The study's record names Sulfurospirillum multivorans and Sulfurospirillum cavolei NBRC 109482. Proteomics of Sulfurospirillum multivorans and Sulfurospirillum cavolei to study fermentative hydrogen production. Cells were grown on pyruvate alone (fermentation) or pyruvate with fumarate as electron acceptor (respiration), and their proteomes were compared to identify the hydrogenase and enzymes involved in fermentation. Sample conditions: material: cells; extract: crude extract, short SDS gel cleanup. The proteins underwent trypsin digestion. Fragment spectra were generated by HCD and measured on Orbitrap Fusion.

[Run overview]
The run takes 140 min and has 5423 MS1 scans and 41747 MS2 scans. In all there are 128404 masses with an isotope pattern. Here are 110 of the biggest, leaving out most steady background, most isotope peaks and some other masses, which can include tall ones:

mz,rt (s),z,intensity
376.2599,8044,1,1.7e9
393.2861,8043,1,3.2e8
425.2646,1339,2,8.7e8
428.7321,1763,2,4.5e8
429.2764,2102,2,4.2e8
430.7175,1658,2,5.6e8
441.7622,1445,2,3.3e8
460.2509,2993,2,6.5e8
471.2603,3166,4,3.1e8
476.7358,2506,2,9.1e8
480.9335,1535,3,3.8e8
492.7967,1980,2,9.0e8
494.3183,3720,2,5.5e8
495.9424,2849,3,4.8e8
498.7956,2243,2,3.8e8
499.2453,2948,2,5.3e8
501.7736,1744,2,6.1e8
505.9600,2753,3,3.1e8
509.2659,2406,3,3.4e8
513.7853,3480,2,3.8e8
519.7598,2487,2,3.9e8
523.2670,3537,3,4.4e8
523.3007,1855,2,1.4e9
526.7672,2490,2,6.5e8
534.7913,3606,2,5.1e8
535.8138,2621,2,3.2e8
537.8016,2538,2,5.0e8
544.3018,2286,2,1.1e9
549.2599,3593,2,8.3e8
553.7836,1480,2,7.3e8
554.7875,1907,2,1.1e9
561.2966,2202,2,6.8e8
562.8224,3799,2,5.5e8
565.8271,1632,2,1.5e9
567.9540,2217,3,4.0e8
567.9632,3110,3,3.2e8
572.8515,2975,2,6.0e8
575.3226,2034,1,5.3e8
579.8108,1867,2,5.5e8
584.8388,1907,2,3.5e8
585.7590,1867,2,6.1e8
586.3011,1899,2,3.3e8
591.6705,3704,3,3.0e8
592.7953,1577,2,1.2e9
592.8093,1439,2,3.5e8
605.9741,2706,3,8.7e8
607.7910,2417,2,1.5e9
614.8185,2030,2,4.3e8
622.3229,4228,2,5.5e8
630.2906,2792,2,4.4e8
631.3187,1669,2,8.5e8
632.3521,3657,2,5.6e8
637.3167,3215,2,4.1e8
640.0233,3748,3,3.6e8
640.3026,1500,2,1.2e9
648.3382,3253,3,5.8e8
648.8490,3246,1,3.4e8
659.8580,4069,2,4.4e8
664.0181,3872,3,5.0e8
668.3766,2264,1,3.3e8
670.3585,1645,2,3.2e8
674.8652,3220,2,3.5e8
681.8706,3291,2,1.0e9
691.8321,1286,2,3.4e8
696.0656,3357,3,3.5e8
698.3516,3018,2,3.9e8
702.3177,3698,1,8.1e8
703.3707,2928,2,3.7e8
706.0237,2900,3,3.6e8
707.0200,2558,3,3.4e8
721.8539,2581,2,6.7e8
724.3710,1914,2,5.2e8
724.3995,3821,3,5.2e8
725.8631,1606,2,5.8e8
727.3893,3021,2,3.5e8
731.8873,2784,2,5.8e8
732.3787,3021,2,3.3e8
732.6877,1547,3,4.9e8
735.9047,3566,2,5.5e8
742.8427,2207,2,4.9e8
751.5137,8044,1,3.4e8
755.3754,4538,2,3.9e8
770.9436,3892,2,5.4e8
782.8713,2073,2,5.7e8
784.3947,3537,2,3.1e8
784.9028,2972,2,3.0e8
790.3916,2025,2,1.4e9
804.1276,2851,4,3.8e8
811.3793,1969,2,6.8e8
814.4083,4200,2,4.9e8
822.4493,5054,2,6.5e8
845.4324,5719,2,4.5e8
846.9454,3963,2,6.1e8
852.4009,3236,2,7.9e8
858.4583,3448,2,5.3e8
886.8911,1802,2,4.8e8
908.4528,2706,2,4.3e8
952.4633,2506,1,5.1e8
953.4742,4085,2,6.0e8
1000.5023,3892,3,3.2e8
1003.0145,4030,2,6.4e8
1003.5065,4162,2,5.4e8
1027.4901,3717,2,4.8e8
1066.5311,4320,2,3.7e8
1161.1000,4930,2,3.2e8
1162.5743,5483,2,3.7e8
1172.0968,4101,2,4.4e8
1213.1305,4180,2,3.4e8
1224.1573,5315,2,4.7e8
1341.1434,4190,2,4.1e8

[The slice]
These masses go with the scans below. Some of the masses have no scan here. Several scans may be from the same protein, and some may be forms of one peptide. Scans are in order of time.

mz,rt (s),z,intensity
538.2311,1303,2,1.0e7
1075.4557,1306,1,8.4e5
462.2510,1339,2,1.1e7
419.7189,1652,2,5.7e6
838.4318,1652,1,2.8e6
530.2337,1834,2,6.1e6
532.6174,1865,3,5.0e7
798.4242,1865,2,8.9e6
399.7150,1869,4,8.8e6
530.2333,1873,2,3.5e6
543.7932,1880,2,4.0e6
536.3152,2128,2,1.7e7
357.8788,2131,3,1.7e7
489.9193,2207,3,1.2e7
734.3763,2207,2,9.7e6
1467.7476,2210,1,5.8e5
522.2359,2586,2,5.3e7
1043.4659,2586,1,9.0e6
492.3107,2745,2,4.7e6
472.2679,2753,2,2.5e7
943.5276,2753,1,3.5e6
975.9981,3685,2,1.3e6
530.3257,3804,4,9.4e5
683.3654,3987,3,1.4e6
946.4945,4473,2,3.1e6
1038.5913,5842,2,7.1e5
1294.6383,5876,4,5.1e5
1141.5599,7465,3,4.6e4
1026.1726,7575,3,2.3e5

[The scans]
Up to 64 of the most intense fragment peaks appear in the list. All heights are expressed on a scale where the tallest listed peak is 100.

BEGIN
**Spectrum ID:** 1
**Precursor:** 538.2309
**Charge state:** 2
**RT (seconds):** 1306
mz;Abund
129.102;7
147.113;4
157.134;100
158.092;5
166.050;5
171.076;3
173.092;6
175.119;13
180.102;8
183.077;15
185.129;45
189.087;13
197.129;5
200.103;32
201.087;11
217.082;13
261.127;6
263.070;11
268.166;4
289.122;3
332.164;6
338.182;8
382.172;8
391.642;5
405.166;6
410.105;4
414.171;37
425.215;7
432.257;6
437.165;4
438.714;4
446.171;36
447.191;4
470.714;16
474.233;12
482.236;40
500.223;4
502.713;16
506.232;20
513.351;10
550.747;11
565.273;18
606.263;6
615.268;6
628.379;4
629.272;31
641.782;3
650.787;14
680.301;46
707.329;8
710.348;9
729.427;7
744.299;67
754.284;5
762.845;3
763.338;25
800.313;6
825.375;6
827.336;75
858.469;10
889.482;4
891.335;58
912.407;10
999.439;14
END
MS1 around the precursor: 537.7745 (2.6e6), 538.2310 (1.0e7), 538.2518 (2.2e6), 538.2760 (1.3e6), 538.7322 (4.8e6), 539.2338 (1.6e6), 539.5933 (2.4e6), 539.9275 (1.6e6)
Best match: ALM(+15.99)DM(+15.99)GSYR
Assignment confidence: 0.99
Annotation:
m/z 157.134: a2
m/z 158.092: y1-NH3
m/z 175.119: y1
m/z 185.129: b2
m/z 261.127: int(LM(+15.99))
m/z 263.070: int(M(+15.99)D)
m/z 268.166: b3-CH4SO
m/z 332.164: b3
m/z 338.182: y2
m/z 410.105: int(M(+15.99)DM(+15.99))
m/z 414.171: y7-CH4SO 2+
m/z 425.215: y3
m/z 437.165: y7-H2O 2+
m/z 446.171: y7 2+
m/z 447.191: b4
m/z 470.714: y8-CH4SO 2+
m/z 482.236: y4
m/z 502.713: y8 2+
m/z 506.232: p-CH4SO 2+
m/z 565.273: y5-CH4SO
m/z 629.272: y5
m/z 680.301: y6-CH4SO
m/z 744.299: y6
m/z 827.336: y7-CH4SO
m/z 891.335: y7
Likely interfering peptide: AQIAETSSDYDREK (3+), giving y1 147.113, b2 200.103, y3 432.257, y5 710.348, y6 825.375, y7 912.407, y8 999.439

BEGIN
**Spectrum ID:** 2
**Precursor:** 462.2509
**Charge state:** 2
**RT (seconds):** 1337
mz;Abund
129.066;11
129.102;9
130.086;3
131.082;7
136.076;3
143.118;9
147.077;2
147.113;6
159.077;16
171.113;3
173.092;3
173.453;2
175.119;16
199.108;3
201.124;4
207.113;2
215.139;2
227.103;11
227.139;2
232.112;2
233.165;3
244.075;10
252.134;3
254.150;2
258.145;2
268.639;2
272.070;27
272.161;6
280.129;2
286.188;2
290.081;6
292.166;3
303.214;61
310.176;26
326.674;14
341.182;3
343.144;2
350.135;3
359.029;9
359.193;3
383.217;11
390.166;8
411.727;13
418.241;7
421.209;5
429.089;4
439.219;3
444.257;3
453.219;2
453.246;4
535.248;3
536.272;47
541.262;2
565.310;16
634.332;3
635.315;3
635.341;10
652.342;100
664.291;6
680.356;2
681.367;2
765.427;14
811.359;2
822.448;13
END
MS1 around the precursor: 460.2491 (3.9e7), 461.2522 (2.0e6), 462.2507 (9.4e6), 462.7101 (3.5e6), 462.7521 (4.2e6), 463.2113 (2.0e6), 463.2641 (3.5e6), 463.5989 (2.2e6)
Best match: TGISFDKR
Assignment confidence: 0.99
Annotation:
m/z 131.082: a2
m/z 143.118: int(GI-CO)
m/z 159.077: b2
m/z 171.113: int(GI)
m/z 175.119: y1
m/z 201.124: int(IS)
m/z 254.150: b3-H2O
m/z 258.145: int(GIS)
m/z 272.161: b3
m/z 286.188: y2-NH3
m/z 303.214: y2
m/z 326.674: y5 2+
m/z 341.182: b4-H2O
m/z 350.135: int(SFD)
m/z 359.193: b4
m/z 383.217: y6 2+
m/z 411.727: y7 2+
m/z 418.241: y3
m/z 453.246: p-H2O 2+
m/z 565.310: y4
m/z 634.332: y5-H2O
m/z 635.315: y5-NH3
m/z 652.342: y5
m/z 765.427: y6
m/z 822.448: y7

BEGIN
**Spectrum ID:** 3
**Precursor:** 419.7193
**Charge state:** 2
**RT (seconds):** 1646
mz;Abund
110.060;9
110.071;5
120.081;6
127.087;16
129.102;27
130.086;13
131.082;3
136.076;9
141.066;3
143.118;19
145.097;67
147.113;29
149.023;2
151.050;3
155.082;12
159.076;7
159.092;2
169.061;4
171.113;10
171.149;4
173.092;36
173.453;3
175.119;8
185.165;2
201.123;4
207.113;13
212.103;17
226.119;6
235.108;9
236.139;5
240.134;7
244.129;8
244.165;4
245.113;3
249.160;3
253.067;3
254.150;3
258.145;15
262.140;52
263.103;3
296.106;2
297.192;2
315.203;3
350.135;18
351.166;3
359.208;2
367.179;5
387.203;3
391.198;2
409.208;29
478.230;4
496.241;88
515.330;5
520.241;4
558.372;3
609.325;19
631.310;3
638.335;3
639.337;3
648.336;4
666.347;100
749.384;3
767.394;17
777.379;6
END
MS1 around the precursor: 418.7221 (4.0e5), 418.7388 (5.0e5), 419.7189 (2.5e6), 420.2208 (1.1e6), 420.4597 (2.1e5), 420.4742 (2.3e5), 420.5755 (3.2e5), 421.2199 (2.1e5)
Best match: ATGISFDK
Assignment confidence: 0.99
Annotation:
m/z 120.081: imm. F
m/z 129.102: y1-H2O
m/z 130.086: y1-NH3
m/z 131.082: int(TG-CO)
m/z 141.066: int(TG-H2O)
m/z 143.118: int(GI-CO)
m/z 145.097: a2
m/z 147.113: y1
m/z 155.082: b2-H2O
m/z 159.076: int(TG)
m/z 171.113: int(GI)
m/z 173.092: b2
m/z 201.123: int(IS)
m/z 207.113: int(SF-CO)
m/z 212.103: b3-H2O
m/z 235.108: int(SF)
m/z 240.134: int(GIS-H2O)
m/z 244.129: y2-H2O
m/z 245.113: y2-NH3
m/z 258.145: int(GIS)
m/z 262.140: y2
m/z 263.103: int(FD)
m/z 350.135: int(SFD)
m/z 391.198: y3-H2O
m/z 409.208: y3
m/z 478.230: y4-H2O
m/z 496.241: y4
m/z 609.325: y5
m/z 648.336: y6-H2O
m/z 666.347: y6
m/z 749.384: y7-H2O
m/z 767.394: y7

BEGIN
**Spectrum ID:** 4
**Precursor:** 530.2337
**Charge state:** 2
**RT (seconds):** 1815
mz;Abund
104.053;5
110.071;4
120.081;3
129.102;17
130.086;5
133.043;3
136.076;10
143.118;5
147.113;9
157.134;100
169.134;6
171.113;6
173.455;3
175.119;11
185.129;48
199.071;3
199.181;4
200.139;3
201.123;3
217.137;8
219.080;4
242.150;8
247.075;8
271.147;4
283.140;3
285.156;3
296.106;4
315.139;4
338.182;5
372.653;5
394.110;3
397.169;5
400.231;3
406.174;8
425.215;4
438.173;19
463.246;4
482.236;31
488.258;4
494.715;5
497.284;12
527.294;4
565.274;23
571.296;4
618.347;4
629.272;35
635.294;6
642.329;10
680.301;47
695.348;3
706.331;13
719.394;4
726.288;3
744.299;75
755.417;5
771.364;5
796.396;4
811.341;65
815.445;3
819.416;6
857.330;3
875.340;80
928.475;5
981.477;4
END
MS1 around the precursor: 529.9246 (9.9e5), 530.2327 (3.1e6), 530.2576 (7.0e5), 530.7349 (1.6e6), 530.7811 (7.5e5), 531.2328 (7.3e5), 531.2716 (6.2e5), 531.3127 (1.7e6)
Relative to scan 1, this peptide measures about 15.99 Da lighter. Shared peaks include scan 1's b2, y1, y2, y3, y4, y5 and y6. Shifted by that mass, divided by the ion's charge: scan 1's y7 to 875.340, y7 2+ to 438.173, y8 2+ to 494.715.
Best match: ALMDM(+15.99)GSYR
Assignment confidence: 0.99
Annotation:
m/z 104.053: imm. M
m/z 136.076: imm. Y
m/z 157.134: a2
m/z 175.119: y1
m/z 185.129: b2
m/z 219.080: int(MD-CO)
m/z 247.075: int(MD)
m/z 283.140: y5-CH4SO 2+
m/z 315.139: y5 2+
m/z 338.182: y2
m/z 372.653: y6 2+
m/z 394.110: int(MDM(+15.99))
m/z 406.174: y7-CH4SO 2+
m/z 425.215: y3
m/z 438.173: y7 2+
m/z 482.236: y4
m/z 494.715: y8 2+
m/z 565.274: y5-CH4SO
m/z 629.272: y5
m/z 680.301: y6-CH4SO
m/z 726.288: y6-H2O
m/z 744.299: y6
m/z 811.341: y7-CH4SO
m/z 857.330: y7-H2O
m/z 875.340: y7

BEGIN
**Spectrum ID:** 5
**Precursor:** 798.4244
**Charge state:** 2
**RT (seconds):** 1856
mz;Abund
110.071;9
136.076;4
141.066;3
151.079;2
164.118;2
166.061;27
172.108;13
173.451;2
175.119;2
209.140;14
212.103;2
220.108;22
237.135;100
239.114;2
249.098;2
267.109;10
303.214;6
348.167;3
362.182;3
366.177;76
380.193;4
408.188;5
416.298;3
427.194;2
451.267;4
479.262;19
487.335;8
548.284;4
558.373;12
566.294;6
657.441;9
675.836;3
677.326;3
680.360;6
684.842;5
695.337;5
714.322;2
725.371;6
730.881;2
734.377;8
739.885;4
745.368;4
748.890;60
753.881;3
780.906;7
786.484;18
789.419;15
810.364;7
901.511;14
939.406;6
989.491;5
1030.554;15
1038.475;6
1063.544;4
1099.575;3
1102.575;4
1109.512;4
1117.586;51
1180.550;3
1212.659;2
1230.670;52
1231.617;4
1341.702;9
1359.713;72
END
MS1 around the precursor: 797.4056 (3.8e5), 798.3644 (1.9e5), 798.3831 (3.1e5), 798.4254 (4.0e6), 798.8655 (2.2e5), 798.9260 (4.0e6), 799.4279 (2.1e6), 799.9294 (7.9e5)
Best match: VHELSEDEVAAIRK
Assignment confidence: 0.99
Annotation:
m/z 110.071: imm. H
m/z 209.140: a2
m/z 237.135: b2
m/z 239.114: int(HE-CO)
m/z 249.098: int(HE-H2O)
m/z 267.109: int(HE)
m/z 303.214: y2
m/z 348.167: b3-H2O
m/z 362.182: int(HEL-H2O)
m/z 366.177: b3
m/z 380.193: int(HEL)
m/z 416.298: y3
m/z 451.267: a4
m/z 479.262: b4
m/z 487.335: y4
m/z 548.284: b5-H2O
m/z 558.373: y5
m/z 566.294: b5
m/z 657.441: y6
m/z 677.326: b6-H2O
m/z 680.360: y12 2+
m/z 695.337: b6
m/z 725.371: b13 2+
m/z 739.885: y13-H2O 2+
m/z 748.890: y13 2+
m/z 786.484: y7
m/z 789.419: p-H2O 2+
m/z 810.364: b7
m/z 901.511: y8
m/z 939.406: b8
m/z 1030.554: y9
m/z 1038.475: b9
m/z 1099.575: y10-H2O
m/z 1109.512: b10
m/z 1117.586: y10
m/z 1180.550: b11
m/z 1212.659: y11-H2O
m/z 1230.670: y11
m/z 1341.702: y12-H2O
m/z 1359.713: y12

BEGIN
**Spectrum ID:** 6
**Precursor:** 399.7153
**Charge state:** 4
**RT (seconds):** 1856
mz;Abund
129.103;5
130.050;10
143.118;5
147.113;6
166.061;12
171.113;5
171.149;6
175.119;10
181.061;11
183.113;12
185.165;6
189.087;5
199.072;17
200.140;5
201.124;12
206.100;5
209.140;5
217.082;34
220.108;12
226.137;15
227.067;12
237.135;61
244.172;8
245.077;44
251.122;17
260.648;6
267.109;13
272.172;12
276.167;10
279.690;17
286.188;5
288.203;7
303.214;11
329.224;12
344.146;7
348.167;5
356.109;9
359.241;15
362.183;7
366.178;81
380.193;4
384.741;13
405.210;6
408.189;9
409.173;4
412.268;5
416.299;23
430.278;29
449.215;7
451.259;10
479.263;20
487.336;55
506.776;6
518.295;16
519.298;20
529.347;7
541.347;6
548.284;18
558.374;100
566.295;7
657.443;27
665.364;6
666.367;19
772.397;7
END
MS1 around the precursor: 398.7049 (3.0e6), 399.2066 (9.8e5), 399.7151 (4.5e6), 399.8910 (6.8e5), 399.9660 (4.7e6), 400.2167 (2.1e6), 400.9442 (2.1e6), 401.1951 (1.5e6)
Same neutral mass as scan 5, in a different charge state and at about the same time. The peaks in common include scan 5's b3, b4, b5, y2, y3, y4, y5 and y6.
Best match: VHELSEDEVAAIRK
Assignment confidence: 0.99
Annotation:
m/z 129.103: y1-H2O
m/z 143.118: int(VA-CO)
m/z 147.113: y1
m/z 171.113: int(VA)
m/z 183.113: int(LS-H2O)
m/z 189.087: int(SE-CO)
m/z 199.072: int(SE-H2O)
m/z 200.140: y3-NH3 2+
m/z 201.124: int(LS)
m/z 209.140: a2
m/z 217.082: int(SE)
m/z 227.067: int(ED-H2O)
m/z 237.135: b2
m/z 244.172: y4 2+
m/z 245.077: int(ED)
m/z 267.109: int(HE)
m/z 279.690: y5 2+
m/z 286.188: y2-NH3
m/z 303.214: y2
m/z 329.224: y6 2+
m/z 344.146: int(DEV)
m/z 362.183: int(HEL-H2O)
m/z 366.178: b3
m/z 380.193: int(HEL)
m/z 384.741: y7-H2O 2+
m/z 412.268: int(AAIR)
m/z 416.299: y3
m/z 451.259: y8 2+
m/z 479.263: b4
m/z 487.336: y4
m/z 506.776: y9-H2O 2+
m/z 541.347: y5-NH3
m/z 548.284: b5-H2O
m/z 558.374: y5
m/z 566.295: b5
m/z 657.443: y6

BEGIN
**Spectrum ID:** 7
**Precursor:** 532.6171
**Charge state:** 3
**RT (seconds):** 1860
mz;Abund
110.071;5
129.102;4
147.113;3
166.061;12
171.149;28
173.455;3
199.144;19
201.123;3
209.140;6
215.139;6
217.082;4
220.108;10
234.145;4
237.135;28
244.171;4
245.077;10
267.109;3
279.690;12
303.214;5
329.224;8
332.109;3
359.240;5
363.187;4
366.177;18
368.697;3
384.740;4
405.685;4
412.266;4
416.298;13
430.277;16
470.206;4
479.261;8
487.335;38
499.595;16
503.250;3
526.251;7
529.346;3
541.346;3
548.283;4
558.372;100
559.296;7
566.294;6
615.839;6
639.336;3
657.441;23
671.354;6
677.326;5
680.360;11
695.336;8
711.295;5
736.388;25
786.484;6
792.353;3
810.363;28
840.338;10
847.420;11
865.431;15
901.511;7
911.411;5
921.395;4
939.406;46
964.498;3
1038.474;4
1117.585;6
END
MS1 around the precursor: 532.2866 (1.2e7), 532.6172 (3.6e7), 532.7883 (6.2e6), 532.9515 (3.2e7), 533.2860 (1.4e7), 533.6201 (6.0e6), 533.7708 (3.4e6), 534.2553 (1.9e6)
The same neutral mass as scan 6, in a different charge state and at about the same time. The peaks in common include scan 6's y2, y3, y4, y4 2+, y5, y5 2+, y6 and y6 2+.
Best match: VHELSEDEVAAIRK
Assignment confidence: 0.99
Annotation:
m/z 110.071: imm. H
m/z 129.102: y1-H2O
m/z 147.113: y1
m/z 201.123: int(LS)
m/z 209.140: a2
m/z 217.082: int(SE)
m/z 237.135: b2
m/z 244.171: y4 2+
m/z 245.077: int(ED)
m/z 267.109: int(HE)
m/z 279.690: y5 2+
m/z 303.214: y2
m/z 329.224: y6 2+
m/z 332.109: int(SED)
m/z 366.177: b3
m/z 384.740: y7-H2O 2+
m/z 405.685: b7 2+
m/z 412.266: int(AAIR)
m/z 416.298: y3
m/z 470.206: b8 2+
m/z 479.261: b4
m/z 487.335: y4
m/z 499.595: y13 3+
m/z 541.346: y5-NH3
m/z 548.283: b5-H2O
m/z 558.372: y5
m/z 559.296: y10 2+
m/z 566.294: b5
m/z 615.839: y11 2+
m/z 657.441: y6
m/z 671.354: y12-H2O 2+
m/z 677.326: b6-H2O
m/z 680.360: y12 2+
m/z 695.336: b6
m/z 786.484: y7
m/z 792.353: b7-H2O
m/z 810.363: b7
m/z 901.511: y8
m/z 911.411: a8
m/z 921.395: b8-H2O
m/z 939.406: b8
m/z 1038.474: b9
m/z 1117.585: y10
Likely interfering peptide: VVEPLYESK (2+), giving b2 199.144, y2 234.145, y3 363.187, y4 526.251, y5 639.336, y6 736.388, y7 865.431, y8 964.498

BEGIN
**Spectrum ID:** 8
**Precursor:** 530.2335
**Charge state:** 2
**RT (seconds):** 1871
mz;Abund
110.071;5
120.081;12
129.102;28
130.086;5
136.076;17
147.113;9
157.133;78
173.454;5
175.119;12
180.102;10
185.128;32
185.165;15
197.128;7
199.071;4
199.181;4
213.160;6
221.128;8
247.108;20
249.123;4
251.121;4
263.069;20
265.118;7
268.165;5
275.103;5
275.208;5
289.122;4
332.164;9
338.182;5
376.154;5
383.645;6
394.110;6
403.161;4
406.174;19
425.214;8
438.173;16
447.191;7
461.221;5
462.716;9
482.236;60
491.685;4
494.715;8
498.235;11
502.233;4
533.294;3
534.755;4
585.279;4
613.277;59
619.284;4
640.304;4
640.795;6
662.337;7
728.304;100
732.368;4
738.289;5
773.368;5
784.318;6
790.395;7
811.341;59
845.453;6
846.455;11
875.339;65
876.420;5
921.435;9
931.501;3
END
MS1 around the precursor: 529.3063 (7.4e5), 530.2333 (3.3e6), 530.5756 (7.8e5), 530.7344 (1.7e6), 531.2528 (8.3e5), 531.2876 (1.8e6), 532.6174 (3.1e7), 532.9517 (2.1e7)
The same precursor as scan 4. A modification may sit on another residue here, which would move the fragments between the two sites. Recurring here: scan 4's b2, y1, y2, y3, y4, y7, y7 2+ and y8 2+.
Best match: ALM(+15.99)DMGSYR
Assignment confidence: 0.99
Annotation:
m/z 136.076: imm. Y
m/z 157.133: a2
m/z 175.119: y1
m/z 185.128: b2
m/z 263.069: int(M(+15.99)D)
m/z 268.165: b3-CH4SO
m/z 332.164: b3
m/z 338.182: y2
m/z 376.154: int(LM(+15.99)D)
m/z 394.110: int(M(+15.99)DM)
m/z 406.174: y7-CH4SO 2+
m/z 425.214: y3
m/z 438.173: y7 2+
m/z 447.191: b4
m/z 462.716: y8-CH4SO 2+
m/z 482.236: y4
m/z 494.715: y8 2+
m/z 498.235: p-CH4SO 2+
m/z 613.277: y5
m/z 728.304: y6
m/z 811.341: y7-CH4SO
m/z 875.339: y7

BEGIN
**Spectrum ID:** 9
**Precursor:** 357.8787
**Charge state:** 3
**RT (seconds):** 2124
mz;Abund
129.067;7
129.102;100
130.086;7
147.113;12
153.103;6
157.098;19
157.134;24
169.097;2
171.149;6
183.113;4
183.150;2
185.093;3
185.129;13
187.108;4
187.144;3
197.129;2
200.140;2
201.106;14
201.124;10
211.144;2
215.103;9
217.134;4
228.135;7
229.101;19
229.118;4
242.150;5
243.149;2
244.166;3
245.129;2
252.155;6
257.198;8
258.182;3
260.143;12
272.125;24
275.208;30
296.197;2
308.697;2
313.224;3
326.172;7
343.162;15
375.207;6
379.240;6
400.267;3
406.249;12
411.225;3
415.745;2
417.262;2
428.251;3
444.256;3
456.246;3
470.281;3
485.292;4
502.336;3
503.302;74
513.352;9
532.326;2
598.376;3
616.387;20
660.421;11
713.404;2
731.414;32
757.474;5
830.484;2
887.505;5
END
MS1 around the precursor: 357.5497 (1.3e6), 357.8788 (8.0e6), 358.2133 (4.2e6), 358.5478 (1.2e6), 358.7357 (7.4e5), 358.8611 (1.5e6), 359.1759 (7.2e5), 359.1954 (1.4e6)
Best match: IAGVDLPMKK
Assignment confidence: 0.99
Annotation:
m/z 129.067: int(AG)
m/z 129.102: y1-H2O
m/z 130.086: y1-NH3
m/z 147.113: y1
m/z 157.098: int(GV)
m/z 157.134: a2
m/z 183.150: int(LP-CO)
m/z 185.129: b2
m/z 187.108: int(VD-CO)
m/z 201.106: int(PM-CO)
m/z 201.124: int(DL-CO)
m/z 211.144: int(LP)
m/z 215.103: int(VD)
m/z 228.135: int(AGV)
m/z 229.101: int(PM)
m/z 229.118: int(DL)
m/z 242.150: b3
m/z 252.155: y4 2+
m/z 257.198: y2-H2O
m/z 258.182: y2-NH3
m/z 260.143: int(MK)
m/z 272.125: int(GVD)
m/z 275.208: y2
m/z 308.697: y5 2+
m/z 326.172: int(DLP)
m/z 343.162: int(AGVD)
m/z 406.249: y3
m/z 415.745: y7 2+
m/z 428.251: a5
m/z 444.256: y8 2+
m/z 456.246: b5
m/z 470.281: int(LPMK)
m/z 485.292: y4-H2O
m/z 503.302: y4
m/z 616.387: y5
m/z 713.404: y6-H2O
m/z 731.414: y6
m/z 830.484: y7
m/z 887.505: y8

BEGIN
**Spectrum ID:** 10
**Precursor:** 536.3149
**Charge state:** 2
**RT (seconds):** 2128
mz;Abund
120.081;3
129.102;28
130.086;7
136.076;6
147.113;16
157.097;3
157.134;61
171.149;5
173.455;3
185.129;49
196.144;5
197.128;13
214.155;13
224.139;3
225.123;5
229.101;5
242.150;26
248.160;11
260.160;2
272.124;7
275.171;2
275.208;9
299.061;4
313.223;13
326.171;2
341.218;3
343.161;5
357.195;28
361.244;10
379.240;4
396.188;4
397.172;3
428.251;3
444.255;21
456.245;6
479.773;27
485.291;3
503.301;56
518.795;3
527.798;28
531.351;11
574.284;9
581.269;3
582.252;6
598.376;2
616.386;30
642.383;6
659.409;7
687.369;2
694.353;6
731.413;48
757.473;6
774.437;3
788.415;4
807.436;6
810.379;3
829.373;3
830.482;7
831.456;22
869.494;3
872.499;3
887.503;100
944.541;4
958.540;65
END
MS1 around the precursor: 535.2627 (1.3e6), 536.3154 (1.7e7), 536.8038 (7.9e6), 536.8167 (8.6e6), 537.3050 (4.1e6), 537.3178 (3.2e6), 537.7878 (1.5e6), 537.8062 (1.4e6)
Same neutral mass as scan 9, at another charge and at about the same time. Recurring here: that scan's y1, y2, y4, y5, y6, y7, y8 and y8 2+.
Best match: IAGVDLPMKK
Assignment confidence: 0.99
Annotation:
m/z 129.102: y1-H2O
m/z 130.086: y1-NH3
m/z 147.113: y1
m/z 157.097: int(GV)
m/z 157.134: a2
m/z 185.129: b2
m/z 214.155: a3
m/z 224.139: b3-H2O
m/z 229.101: int(PM)
m/z 242.150: b3
m/z 272.124: int(GVD)
m/z 275.208: y2
m/z 313.223: a4
m/z 326.171: int(DLP)
m/z 341.218: b4
m/z 343.161: int(AGVD)
m/z 357.195: int(PMK)
m/z 428.251: a5
m/z 444.255: y8 2+
m/z 456.245: b5
m/z 479.773: y9 2+
m/z 485.291: y4-H2O
m/z 503.301: y4
m/z 527.798: p-NH3 2+
m/z 616.386: y5
m/z 731.413: y6
m/z 830.482: y7
m/z 869.494: y8-H2O
m/z 887.503: y8
m/z 958.540: y9
Likely interfering peptide: QLGDQGILTK (2+), giving y2 248.160, y3 361.244, y5 531.351, y6 659.409, y7 774.437, y8 831.456, y9 944.541

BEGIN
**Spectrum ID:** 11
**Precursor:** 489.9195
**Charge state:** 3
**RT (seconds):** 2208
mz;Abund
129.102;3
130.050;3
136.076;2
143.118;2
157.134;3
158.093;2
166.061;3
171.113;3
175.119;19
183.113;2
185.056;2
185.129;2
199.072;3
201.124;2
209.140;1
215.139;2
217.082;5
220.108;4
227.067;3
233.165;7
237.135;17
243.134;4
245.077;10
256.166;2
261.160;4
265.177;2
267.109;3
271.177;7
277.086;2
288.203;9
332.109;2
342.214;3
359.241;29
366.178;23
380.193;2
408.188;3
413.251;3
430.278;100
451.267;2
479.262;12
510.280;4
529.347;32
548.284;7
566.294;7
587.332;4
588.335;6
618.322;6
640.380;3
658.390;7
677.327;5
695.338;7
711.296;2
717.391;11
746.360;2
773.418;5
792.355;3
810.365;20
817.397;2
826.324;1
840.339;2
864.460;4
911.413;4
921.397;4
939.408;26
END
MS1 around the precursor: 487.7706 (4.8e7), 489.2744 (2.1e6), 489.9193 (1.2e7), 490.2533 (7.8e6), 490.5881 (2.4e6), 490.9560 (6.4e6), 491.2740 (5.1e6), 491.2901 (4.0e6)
Against scan 7, this peptide measures about 128.09 Da lighter. Recurring here: scan 7's b2, b3, b4, b5, b6, b7 and b8. Shifted by that mass: that scan's y2 to 175.119 (y1 here), y3 to 288.203 (y2 here), y4 to 359.241 (y3 here), y5 to 430.278 (y4 here), y6 to 529.347 (y5 here).
Best match: VHELSEDEVAAIR
Assignment confidence: 0.99
Annotation:
m/z 143.118: int(VA-CO)
m/z 157.134: int(AI-CO)
m/z 158.093: y1-NH3
m/z 171.113: int(VA)
m/z 175.119: y1
m/z 183.113: int(LS-H2O)
m/z 185.129: int(AI)
m/z 199.072: int(SE-H2O)
m/z 201.124: int(LS)
m/z 209.140: a2
m/z 215.139: int(EL-CO)
m/z 217.082: int(SE)
m/z 227.067: int(ED-H2O)
m/z 237.135: b2
m/z 243.134: int(EL)
m/z 245.077: int(ED)
m/z 256.166: int(AAI)
m/z 265.177: y5 2+
m/z 267.109: int(HE)
m/z 271.177: y2-NH3
m/z 288.203: y2
m/z 332.109: int(SED)
m/z 342.214: y3-NH3
m/z 359.241: y3
m/z 366.178: b3
m/z 380.193: int(HEL)
m/z 413.251: y4-NH3
m/z 430.278: y4
m/z 451.267: a4
m/z 479.262: b4
m/z 529.347: y5
m/z 548.284: b5-H2O
m/z 566.294: b5
m/z 640.380: y6-H2O
m/z 658.390: y6
m/z 677.327: b6-H2O
m/z 695.338: b6
m/z 773.418: y7
m/z 792.355: b7-H2O
m/z 810.365: b7
m/z 911.413: a8
m/z 921.397: b8-H2O
m/z 939.408: b8

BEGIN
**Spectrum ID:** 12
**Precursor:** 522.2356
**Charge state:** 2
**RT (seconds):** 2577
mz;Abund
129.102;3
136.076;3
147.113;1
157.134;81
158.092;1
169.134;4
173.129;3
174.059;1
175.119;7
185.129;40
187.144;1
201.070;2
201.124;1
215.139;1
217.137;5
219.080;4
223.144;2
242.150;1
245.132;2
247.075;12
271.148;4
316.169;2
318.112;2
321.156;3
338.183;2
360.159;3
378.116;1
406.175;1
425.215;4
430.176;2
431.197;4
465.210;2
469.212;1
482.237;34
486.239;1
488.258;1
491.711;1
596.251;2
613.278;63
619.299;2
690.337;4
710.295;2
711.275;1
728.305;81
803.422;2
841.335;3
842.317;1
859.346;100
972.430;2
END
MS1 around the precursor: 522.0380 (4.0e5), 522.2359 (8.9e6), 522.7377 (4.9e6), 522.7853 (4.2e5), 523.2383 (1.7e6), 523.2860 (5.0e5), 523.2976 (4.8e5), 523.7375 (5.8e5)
Relative to scan 8, the neutral mass is about 16.00 Da lighter. Recurring here: scan 8's b2, y1, y2, y3, y4, y5 and y6. Moved by the same mass, divided by the ion's charge: that scan's b3 to 316.169, b4 to 431.197, y7 to 859.346, y7 2+ to 430.176.
Best match: ALMDMGSYR
Assignment confidence: 0.99
Annotation:
m/z 136.076: imm. Y
m/z 157.134: a2
m/z 158.092: y1-NH3
m/z 175.119: y1
m/z 185.129: b2
m/z 217.137: int(LM-CO)
m/z 219.080: int(MD-CO)
m/z 245.132: int(LM)
m/z 247.075: int(MD)
m/z 316.169: b3
m/z 321.156: y2-NH3
m/z 338.183: y2
m/z 360.159: int(LMD)
m/z 378.116: int(MDM)
m/z 425.215: y3
m/z 430.176: y7 2+
m/z 431.197: b4
m/z 465.210: y4-NH3
m/z 482.237: y4
m/z 596.251: y5-NH3
m/z 613.278: y5
m/z 710.295: y6-H2O
m/z 711.275: y6-NH3
m/z 728.305: y6
m/z 841.335: y7-H2O
m/z 842.317: y7-NH3
m/z 859.346: y7
m/z 972.430: y8
Likely interfering peptide: AGILAMANAGR (2+), giving b3 242.150, y5 488.258, y6 619.299, y7 690.337, y8 803.422

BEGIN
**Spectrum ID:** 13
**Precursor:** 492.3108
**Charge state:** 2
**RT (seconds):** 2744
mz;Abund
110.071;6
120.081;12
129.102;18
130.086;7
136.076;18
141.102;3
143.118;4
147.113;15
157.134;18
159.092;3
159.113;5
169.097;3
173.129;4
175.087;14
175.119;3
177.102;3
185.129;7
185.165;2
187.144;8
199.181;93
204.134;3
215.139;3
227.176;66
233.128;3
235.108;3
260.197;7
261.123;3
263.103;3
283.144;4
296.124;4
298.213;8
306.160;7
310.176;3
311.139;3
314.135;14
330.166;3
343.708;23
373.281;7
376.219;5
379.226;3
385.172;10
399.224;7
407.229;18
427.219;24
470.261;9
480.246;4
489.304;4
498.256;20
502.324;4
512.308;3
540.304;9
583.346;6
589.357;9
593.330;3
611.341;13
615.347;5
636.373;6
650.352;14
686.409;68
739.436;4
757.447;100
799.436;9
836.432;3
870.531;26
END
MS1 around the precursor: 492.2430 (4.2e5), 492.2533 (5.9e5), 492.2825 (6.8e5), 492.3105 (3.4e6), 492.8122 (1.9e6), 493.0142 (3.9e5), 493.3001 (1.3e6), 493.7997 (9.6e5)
Best match: ILAPSEIIK
Assignment confidence: 0.99
Annotation:
m/z 129.102: y1-H2O
m/z 130.086: y1-NH3
m/z 141.102: int(AP-CO)
m/z 147.113: y1
m/z 169.097: int(AP)
m/z 199.181: a2
m/z 227.176: b2
m/z 260.197: y2
m/z 296.124: int(PSE-H2O)
m/z 298.213: b3
m/z 314.135: int(PSE)
m/z 330.166: int(SEI)
m/z 343.708: y6 2+
m/z 373.281: y3
m/z 379.226: y7 2+
m/z 385.172: int(APSE)
m/z 427.219: int(PSEI)
m/z 502.324: y4
m/z 540.304: int(PSEII)
m/z 583.346: a6
m/z 589.357: y5
m/z 593.330: b6-H2O
m/z 611.341: b6
m/z 686.409: y6
m/z 739.436: y7-H2O
m/z 757.447: y7
m/z 870.531: y8
Likely interfering peptide: ALYFITQK (2+), giving b2 185.129, y3 376.219, y4 489.304, y5 636.373, y6 799.436

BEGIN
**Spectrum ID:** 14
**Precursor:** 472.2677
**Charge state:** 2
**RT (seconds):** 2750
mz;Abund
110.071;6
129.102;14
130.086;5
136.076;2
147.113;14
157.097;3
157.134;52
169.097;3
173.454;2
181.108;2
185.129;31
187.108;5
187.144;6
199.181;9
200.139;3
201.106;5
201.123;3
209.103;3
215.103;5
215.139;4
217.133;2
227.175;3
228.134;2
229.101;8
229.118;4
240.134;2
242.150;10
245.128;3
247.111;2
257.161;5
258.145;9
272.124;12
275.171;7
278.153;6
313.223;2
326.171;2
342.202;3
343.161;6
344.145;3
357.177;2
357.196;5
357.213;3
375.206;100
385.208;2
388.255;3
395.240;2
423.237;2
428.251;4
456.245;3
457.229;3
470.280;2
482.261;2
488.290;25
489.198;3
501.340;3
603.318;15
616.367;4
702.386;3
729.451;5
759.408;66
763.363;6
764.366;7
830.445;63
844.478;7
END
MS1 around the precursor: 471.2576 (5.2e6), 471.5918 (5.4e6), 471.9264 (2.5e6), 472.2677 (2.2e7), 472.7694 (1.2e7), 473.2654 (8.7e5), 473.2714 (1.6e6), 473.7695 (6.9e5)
Relative to scan 9, the neutral mass is about 128.09 Da lighter. The peaks in common include that scan's b2, b3, b5 and y1. Moved by the same mass: that scan's y3 to 278.153 (y2 here), y4 to 375.206 (y3 here), y5 to 488.290 (y4 here), y6 to 603.318 (y5 here), y7 to 702.386 (y6 here).
Best match: IAGVDLPMK
Assignment confidence: 0.99
Annotation:
m/z 129.102: y1-H2O
m/z 130.086: y1-NH3
m/z 147.113: y1
m/z 157.097: int(GV)
m/z 157.134: a2
m/z 185.129: b2
m/z 187.108: int(VD-CO)
m/z 201.106: int(PM-CO)
m/z 201.123: int(DL-CO)
m/z 215.103: int(VD)
m/z 228.134: int(AGV)
m/z 229.101: int(PM)
m/z 229.118: int(DL)
m/z 242.150: b3
m/z 272.124: int(GVD)
m/z 278.153: y2
m/z 326.171: int(DLP)
m/z 343.161: int(AGVD)
m/z 357.196: y3-H2O
m/z 375.206: y3
m/z 385.208: int(GVDL)
m/z 428.251: a5
m/z 456.245: b5
m/z 470.280: y4-H2O
m/z 488.290: y4
m/z 603.318: y5
m/z 702.386: y6
m/z 759.408: y7
m/z 830.445: y8

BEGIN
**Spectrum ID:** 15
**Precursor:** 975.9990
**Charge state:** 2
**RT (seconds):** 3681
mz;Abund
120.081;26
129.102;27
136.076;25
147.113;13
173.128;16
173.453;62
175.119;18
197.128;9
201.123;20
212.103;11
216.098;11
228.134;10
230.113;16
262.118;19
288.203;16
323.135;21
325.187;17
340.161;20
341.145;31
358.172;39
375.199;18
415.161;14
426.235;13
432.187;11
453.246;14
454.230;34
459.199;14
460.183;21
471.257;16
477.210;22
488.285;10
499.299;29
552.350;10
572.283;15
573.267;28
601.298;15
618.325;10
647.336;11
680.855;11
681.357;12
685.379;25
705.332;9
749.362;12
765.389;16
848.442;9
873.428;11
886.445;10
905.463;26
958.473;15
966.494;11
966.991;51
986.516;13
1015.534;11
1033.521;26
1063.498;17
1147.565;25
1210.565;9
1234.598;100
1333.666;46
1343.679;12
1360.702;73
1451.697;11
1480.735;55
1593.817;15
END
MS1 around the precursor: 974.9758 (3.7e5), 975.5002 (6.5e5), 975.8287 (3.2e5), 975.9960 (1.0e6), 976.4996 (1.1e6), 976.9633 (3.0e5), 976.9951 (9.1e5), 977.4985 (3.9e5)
Best match: QTQIFVSNGAGYWGPAVR
Assignment confidence: 0.99
Annotation:
m/z 120.081: imm. F
m/z 136.076: imm. Y
m/z 175.119: y1
m/z 212.103: b2-H2O
m/z 230.113: b2
m/z 325.187: int(GPAV)
m/z 340.161: b3-H2O
m/z 341.145: b3-NH3
m/z 358.172: b3
m/z 453.246: b4-H2O
m/z 454.230: b4-NH3
m/z 471.257: b4
m/z 488.285: int(QIFV)
m/z 499.299: y5
m/z 601.298: b5-NH3
m/z 618.325: b5
m/z 685.379: y6
m/z 848.442: y7
m/z 905.463: y8
m/z 966.991: p-H2O 2+
m/z 1033.521: y10
m/z 1147.565: y11
m/z 1234.598: y12
m/z 1333.666: y13
m/z 1480.735: y14
m/z 1593.817: y15

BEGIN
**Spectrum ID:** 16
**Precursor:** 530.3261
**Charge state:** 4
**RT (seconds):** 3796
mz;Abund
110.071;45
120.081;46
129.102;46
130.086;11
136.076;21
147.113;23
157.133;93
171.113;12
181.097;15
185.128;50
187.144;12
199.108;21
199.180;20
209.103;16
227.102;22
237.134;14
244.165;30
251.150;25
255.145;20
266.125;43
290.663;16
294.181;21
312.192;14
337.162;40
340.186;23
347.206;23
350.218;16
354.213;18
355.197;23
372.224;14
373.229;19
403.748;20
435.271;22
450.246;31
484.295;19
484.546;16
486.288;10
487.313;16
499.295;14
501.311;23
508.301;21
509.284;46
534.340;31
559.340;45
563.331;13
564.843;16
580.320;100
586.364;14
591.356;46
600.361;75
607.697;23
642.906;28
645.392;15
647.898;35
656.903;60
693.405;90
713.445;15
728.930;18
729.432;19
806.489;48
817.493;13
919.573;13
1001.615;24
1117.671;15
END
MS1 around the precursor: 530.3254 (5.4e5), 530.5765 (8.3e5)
Best match: ALLHVKPELPTILLAHQPK
Assignment confidence: 0.99
Annotation:
m/z 110.071: imm. H
m/z 129.102: y1-H2O
m/z 130.086: y1-NH3
m/z 147.113: y1
m/z 157.133: a2
m/z 171.113: int(PT-CO)
m/z 181.097: int(PT-H2O)
m/z 185.128: b2
m/z 199.108: int(PT)
m/z 209.103: int(AH)
m/z 227.102: int(PE)
m/z 237.134: int(HV)
m/z 244.165: y2
m/z 251.150: int(LH)
m/z 255.145: y4 2+
m/z 266.125: int(HQ)
m/z 290.663: y5 2+
m/z 294.181: int(LPT-H2O)
m/z 312.192: int(LPT)
m/z 337.162: int(AHQ)
m/z 340.186: int(PEL)
m/z 347.206: y6 2+
m/z 350.218: int(LHV)
m/z 354.213: y3-H2O
m/z 355.197: y3-NH3
m/z 372.224: y3
m/z 373.229: y10 3+
m/z 403.748: y7 2+
m/z 435.271: b4
m/z 450.246: int(LAHQ)
m/z 484.295: y17 4+
m/z 484.546: y17 4+ isotope
m/z 486.288: y13 3+
m/z 501.311: b9 2+
m/z 509.284: y4
m/z 534.340: b5
m/z 559.340: y10 2+
m/z 580.320: y5
m/z 591.356: b11-H2O 2+
m/z 600.361: b11 2+
m/z 607.697: y16 3+
m/z 645.392: y17 3+
m/z 647.898: b12-H2O 2+
m/z 656.903: b12 2+
m/z 693.405: y6
m/z 713.445: b13 2+
m/z 728.930: y13 2+
m/z 729.432: y13 2+ isotope
m/z 806.489: y7
m/z 919.573: y8
m/z 1001.615: b9
m/z 1117.671: y10

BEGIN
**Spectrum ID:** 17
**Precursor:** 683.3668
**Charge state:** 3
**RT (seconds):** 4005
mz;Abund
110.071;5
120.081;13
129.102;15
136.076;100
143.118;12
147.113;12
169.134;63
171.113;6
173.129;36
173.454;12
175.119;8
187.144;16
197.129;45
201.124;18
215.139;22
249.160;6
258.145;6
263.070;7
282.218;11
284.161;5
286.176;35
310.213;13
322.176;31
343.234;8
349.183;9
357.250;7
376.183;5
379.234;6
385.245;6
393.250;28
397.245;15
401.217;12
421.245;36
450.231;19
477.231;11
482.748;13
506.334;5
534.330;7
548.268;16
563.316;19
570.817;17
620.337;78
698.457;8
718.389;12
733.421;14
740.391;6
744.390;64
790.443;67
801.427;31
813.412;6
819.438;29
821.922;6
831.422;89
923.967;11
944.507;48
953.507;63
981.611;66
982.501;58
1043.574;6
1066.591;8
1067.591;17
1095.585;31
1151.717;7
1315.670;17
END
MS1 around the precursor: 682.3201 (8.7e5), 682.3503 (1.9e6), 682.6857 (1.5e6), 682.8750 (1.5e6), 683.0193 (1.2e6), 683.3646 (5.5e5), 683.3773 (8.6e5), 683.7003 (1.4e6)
Best match: RVEYGLTYIYGIGLTSSR
Assignment confidence: 0.99
Annotation:
m/z 120.081: b2-NH3 2+
m/z 136.076: imm. Y
m/z 143.118: int(GL-CO)
m/z 171.113: int(GL)
m/z 175.119: y1
m/z 349.183: y3
m/z 401.217: b7-H2O 2+
m/z 450.231: y4
m/z 482.748: b8-H2O 2+
m/z 563.316: y5
m/z 620.337: y6
m/z 718.389: b6
m/z 733.421: y7
m/z 790.443: y8
m/z 801.427: b7-H2O
m/z 819.438: b7
m/z 953.507: y9
m/z 982.501: b8
m/z 1066.591: y10
m/z 1067.591: a9
m/z 1095.585: b9
m/z 1315.670: b11
Likely interfering peptide: TIAVPSVPVTLLR (2+), giving b2 215.139, b3 286.176, b4 385.245, y6 698.457, y9 981.611, y11 1151.717

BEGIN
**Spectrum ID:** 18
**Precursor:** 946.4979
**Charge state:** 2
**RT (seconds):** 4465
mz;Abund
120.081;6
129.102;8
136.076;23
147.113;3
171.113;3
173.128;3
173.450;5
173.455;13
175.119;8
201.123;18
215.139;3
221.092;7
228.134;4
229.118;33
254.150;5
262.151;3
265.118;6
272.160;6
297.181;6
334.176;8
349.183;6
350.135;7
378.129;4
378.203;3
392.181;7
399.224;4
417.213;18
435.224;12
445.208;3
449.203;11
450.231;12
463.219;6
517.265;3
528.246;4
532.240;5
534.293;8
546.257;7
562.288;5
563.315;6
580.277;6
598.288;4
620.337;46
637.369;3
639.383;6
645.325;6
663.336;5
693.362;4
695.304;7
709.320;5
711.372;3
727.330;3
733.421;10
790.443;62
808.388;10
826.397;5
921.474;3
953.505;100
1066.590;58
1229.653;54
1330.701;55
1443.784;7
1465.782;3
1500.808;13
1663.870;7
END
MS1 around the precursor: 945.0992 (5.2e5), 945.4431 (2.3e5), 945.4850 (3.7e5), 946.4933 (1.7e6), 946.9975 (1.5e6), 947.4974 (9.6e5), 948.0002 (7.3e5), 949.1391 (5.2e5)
Relative to scan 17, the neutral mass is about 156.10 Da lighter. Recurring here: that scan's y3, y4, y5, y6, y7, y8, y9 and y10. Shifted by that mass: that scan's b6 to 562.288 (b5 here), b7 to 663.336 (b6 here), b8 to 826.397 (b7 here).
Best match: VEYGLTYIYGIGLTSSR
Assignment confidence: 0.99
Annotation:
m/z 136.076: imm. Y
m/z 171.113: int(GL)
m/z 175.119: y1
m/z 201.123: a2
m/z 215.139: int(LT)
m/z 221.092: int(YG)
m/z 228.134: int(GIG)
m/z 229.118: b2
m/z 254.150: int(GLT-H2O)
m/z 262.151: y2
m/z 265.118: int(TY)
m/z 272.160: int(GLT)
m/z 334.176: int(YGL)
m/z 349.183: y3
m/z 350.135: int(EYG)
m/z 378.203: int(LTY)
m/z 392.181: b3
m/z 435.224: int(YGLT)
m/z 449.203: b4
m/z 450.231: y4
m/z 463.219: int(EYGL)
m/z 534.293: a5
m/z 562.288: b5
m/z 563.315: y5
m/z 620.337: y6
m/z 645.325: b6-H2O
m/z 663.336: b6
m/z 733.421: y7
m/z 790.443: y8
m/z 808.388: b7-H2O
m/z 826.397: b7
m/z 921.474: b8-H2O
m/z 953.505: y9
m/z 1066.590: y10
m/z 1229.653: y11
m/z 1330.701: y12
m/z 1443.784: y13
m/z 1500.808: y14
m/z 1663.870: y15

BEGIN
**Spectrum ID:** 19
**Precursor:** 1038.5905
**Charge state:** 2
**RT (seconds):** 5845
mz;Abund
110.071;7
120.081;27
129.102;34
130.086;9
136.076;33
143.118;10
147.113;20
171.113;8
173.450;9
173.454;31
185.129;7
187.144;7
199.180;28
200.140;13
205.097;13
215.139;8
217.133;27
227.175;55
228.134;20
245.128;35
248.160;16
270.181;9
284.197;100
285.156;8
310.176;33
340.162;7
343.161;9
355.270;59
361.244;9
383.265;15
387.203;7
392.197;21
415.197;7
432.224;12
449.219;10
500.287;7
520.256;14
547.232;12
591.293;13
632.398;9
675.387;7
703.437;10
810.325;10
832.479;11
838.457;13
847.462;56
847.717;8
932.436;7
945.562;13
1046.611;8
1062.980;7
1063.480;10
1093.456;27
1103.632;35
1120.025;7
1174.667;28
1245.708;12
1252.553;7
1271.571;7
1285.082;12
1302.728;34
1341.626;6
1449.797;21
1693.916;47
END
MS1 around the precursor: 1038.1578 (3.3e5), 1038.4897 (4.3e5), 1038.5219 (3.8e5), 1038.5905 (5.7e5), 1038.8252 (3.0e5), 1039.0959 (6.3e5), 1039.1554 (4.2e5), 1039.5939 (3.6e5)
Best match: LLGVPFFGAAGTLEASALLTK
Assignment confidence: 0.99
Annotation:
m/z 120.081: imm. F
m/z 129.102: y1-H2O
m/z 130.086: y1-NH3
m/z 143.118: int(LG-CO)
m/z 147.113: y1
m/z 171.113: int(LG)
m/z 185.129: int(AL)
m/z 187.144: int(TL-CO)
m/z 199.180: a2
m/z 205.097: int(FG)
m/z 215.139: int(TL)
m/z 217.133: int(PF-CO)
m/z 227.175: b2
m/z 245.128: int(PF)
m/z 248.160: y2
m/z 270.181: int(LGV)
m/z 284.197: b3
m/z 355.270: a4
m/z 361.244: y3
m/z 383.265: b4
m/z 392.197: int(PFF)
m/z 449.219: int(PFFG)
m/z 520.256: int(PFFGA)
m/z 591.293: int(PFFGAA)
m/z 632.398: y6
m/z 703.437: y7
m/z 832.479: y8
m/z 838.457: y17-H2O 2+
m/z 847.462: y17 2+
m/z 945.562: y9
m/z 1046.611: y10
m/z 1103.632: y11
m/z 1174.667: y12
m/z 1245.708: y13
m/z 1302.728: y14
m/z 1449.797: y15
m/z 1693.916: y17

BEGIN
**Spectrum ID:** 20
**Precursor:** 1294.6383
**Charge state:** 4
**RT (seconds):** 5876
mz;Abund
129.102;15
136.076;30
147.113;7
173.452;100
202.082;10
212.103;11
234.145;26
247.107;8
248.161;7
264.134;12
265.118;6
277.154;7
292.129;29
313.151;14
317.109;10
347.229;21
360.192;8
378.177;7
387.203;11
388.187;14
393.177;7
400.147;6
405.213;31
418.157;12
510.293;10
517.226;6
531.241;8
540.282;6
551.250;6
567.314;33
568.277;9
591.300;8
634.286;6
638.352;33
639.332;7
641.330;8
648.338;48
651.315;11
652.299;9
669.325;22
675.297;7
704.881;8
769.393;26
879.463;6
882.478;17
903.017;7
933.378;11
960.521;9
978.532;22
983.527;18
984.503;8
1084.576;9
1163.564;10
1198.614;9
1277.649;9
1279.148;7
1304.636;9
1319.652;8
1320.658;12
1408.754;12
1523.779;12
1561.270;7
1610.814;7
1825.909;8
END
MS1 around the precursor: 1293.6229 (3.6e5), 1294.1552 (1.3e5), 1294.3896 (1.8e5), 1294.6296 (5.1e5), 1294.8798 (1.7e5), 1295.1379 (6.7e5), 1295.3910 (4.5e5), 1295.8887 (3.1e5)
Best match: unassigned

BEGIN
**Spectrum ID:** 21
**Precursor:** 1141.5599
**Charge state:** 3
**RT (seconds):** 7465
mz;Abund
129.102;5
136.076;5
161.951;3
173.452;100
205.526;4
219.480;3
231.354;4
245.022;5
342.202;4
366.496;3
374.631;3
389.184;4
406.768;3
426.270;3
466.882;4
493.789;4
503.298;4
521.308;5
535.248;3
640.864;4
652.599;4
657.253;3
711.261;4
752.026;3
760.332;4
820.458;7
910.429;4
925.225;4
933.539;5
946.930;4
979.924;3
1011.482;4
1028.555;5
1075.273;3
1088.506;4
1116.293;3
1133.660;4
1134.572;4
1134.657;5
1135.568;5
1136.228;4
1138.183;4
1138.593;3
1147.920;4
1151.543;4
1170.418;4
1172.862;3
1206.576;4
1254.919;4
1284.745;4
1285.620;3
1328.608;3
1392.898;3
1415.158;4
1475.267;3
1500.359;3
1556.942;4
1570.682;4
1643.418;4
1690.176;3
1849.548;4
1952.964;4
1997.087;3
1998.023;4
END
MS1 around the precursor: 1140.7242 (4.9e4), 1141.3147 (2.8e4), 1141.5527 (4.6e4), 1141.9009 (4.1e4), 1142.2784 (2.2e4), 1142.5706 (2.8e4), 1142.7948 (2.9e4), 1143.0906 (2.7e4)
Best match: none found

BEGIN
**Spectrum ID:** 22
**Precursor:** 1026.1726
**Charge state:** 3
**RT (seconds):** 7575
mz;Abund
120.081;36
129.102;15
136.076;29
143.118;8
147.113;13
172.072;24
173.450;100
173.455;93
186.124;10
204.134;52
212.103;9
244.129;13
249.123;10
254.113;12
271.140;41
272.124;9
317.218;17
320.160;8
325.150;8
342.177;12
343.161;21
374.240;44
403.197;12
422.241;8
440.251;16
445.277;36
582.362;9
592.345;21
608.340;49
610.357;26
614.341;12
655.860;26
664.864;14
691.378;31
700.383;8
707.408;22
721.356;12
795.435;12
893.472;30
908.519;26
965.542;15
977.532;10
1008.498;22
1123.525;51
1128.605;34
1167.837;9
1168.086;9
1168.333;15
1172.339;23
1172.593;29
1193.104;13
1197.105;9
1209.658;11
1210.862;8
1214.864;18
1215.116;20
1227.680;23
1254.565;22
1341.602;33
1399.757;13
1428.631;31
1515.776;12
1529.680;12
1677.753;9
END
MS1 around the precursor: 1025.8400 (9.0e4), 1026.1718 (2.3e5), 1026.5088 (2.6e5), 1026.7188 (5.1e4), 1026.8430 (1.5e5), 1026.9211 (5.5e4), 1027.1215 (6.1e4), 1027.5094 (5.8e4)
Best match: none found
Several fragments fit a peptide of similar m/z: ATGPLGLGQLGYVTAFTSSMDDGEVYAGLGK (3+), giving y1 147.113, y2 204.134, y3 317.218, y4 374.240, b5 440.251, y5 445.277, y6 608.340, b7 610.357, y7 707.408, b9 795.435, y9 893.472, b10 908.519, b11 965.542, y10 1008.498, y11 1123.525, b12 1128.605, b13 1227.680, y12 1254.565, y13 1341.602, b15 1399.757, y14 1428.631, y15 1529.680

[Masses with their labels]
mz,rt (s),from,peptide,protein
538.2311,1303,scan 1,ALM(+15.99)DM(+15.99)GSYR,rpsM
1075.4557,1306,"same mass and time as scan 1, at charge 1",ALM(+15.99)DM(+15.99)GSYR,rpsM
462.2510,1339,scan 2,TGISFDKR,rpsM
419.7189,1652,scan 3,ATGISFDK,rpsM
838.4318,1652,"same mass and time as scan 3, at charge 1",ATGISFDK,rpsM
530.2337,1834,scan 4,ALMDM(+15.99)GSYR,rpsM
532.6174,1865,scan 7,VHELSEDEVAAIRK,rpsM
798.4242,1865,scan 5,VHELSEDEVAAIRK,rpsM
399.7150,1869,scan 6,VHELSEDEVAAIRK,rpsM
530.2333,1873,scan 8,ALM(+15.99)DMGSYR,rpsM
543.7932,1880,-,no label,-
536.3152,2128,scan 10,IAGVDLPMKK,rpsM
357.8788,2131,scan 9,IAGVDLPMKK,rpsM
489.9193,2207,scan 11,VHELSEDEVAAIR,rpsM
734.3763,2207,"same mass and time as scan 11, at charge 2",VHELSEDEVAAIR,rpsM
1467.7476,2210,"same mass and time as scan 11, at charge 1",VHELSEDEVAAIR,rpsM
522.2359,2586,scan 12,ALMDMGSYR,rpsM
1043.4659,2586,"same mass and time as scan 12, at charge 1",ALMDMGSYR,rpsM
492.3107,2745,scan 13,ILAPSEIIK,Metallophosphoesterase (A0AA86DZJ1)
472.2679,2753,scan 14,IAGVDLPMK,rpsM
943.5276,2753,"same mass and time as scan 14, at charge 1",IAGVDLPMK,rpsM
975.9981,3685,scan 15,QTQIFVSNGAGYWGPAVR,Metallophosphoesterase (A0AA86DZJ1)
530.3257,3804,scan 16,ALLHVKPELPTILLAHQPK,Metallophosphoesterase (A0AA86DZJ1)
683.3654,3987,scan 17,RVEYGLTYIYGIGLTSSR,rpsM
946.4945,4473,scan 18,VEYGLTYIYGIGLTSSR,rpsM
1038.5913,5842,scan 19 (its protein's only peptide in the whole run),LLGVPFFGAAGTLEASALLTK,RNR/PFL superfamily protein (A0AA86AN40) (rests on one peptide)
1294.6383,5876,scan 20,no label,-
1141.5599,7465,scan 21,no label,-
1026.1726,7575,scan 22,no label,-

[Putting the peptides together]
- Scans 1, 2, 3, 4, 5, 6, 7, 8, 9, 10, 11, 12, 14, 17 and 18: 9 peptides of Small ribosomal subunit protein uS13 (rpsM, A0AA86AQA8). These scans cover residues 4-31, 36-58 and 80-88 of its 122 residues.
- Scans 13, 15 and 16: 3 peptides of Metallophosphoesterase (SMUL_3212, A0AA86DZJ1). These scans cover residues 276-294 and 340-366 of its 374 residues.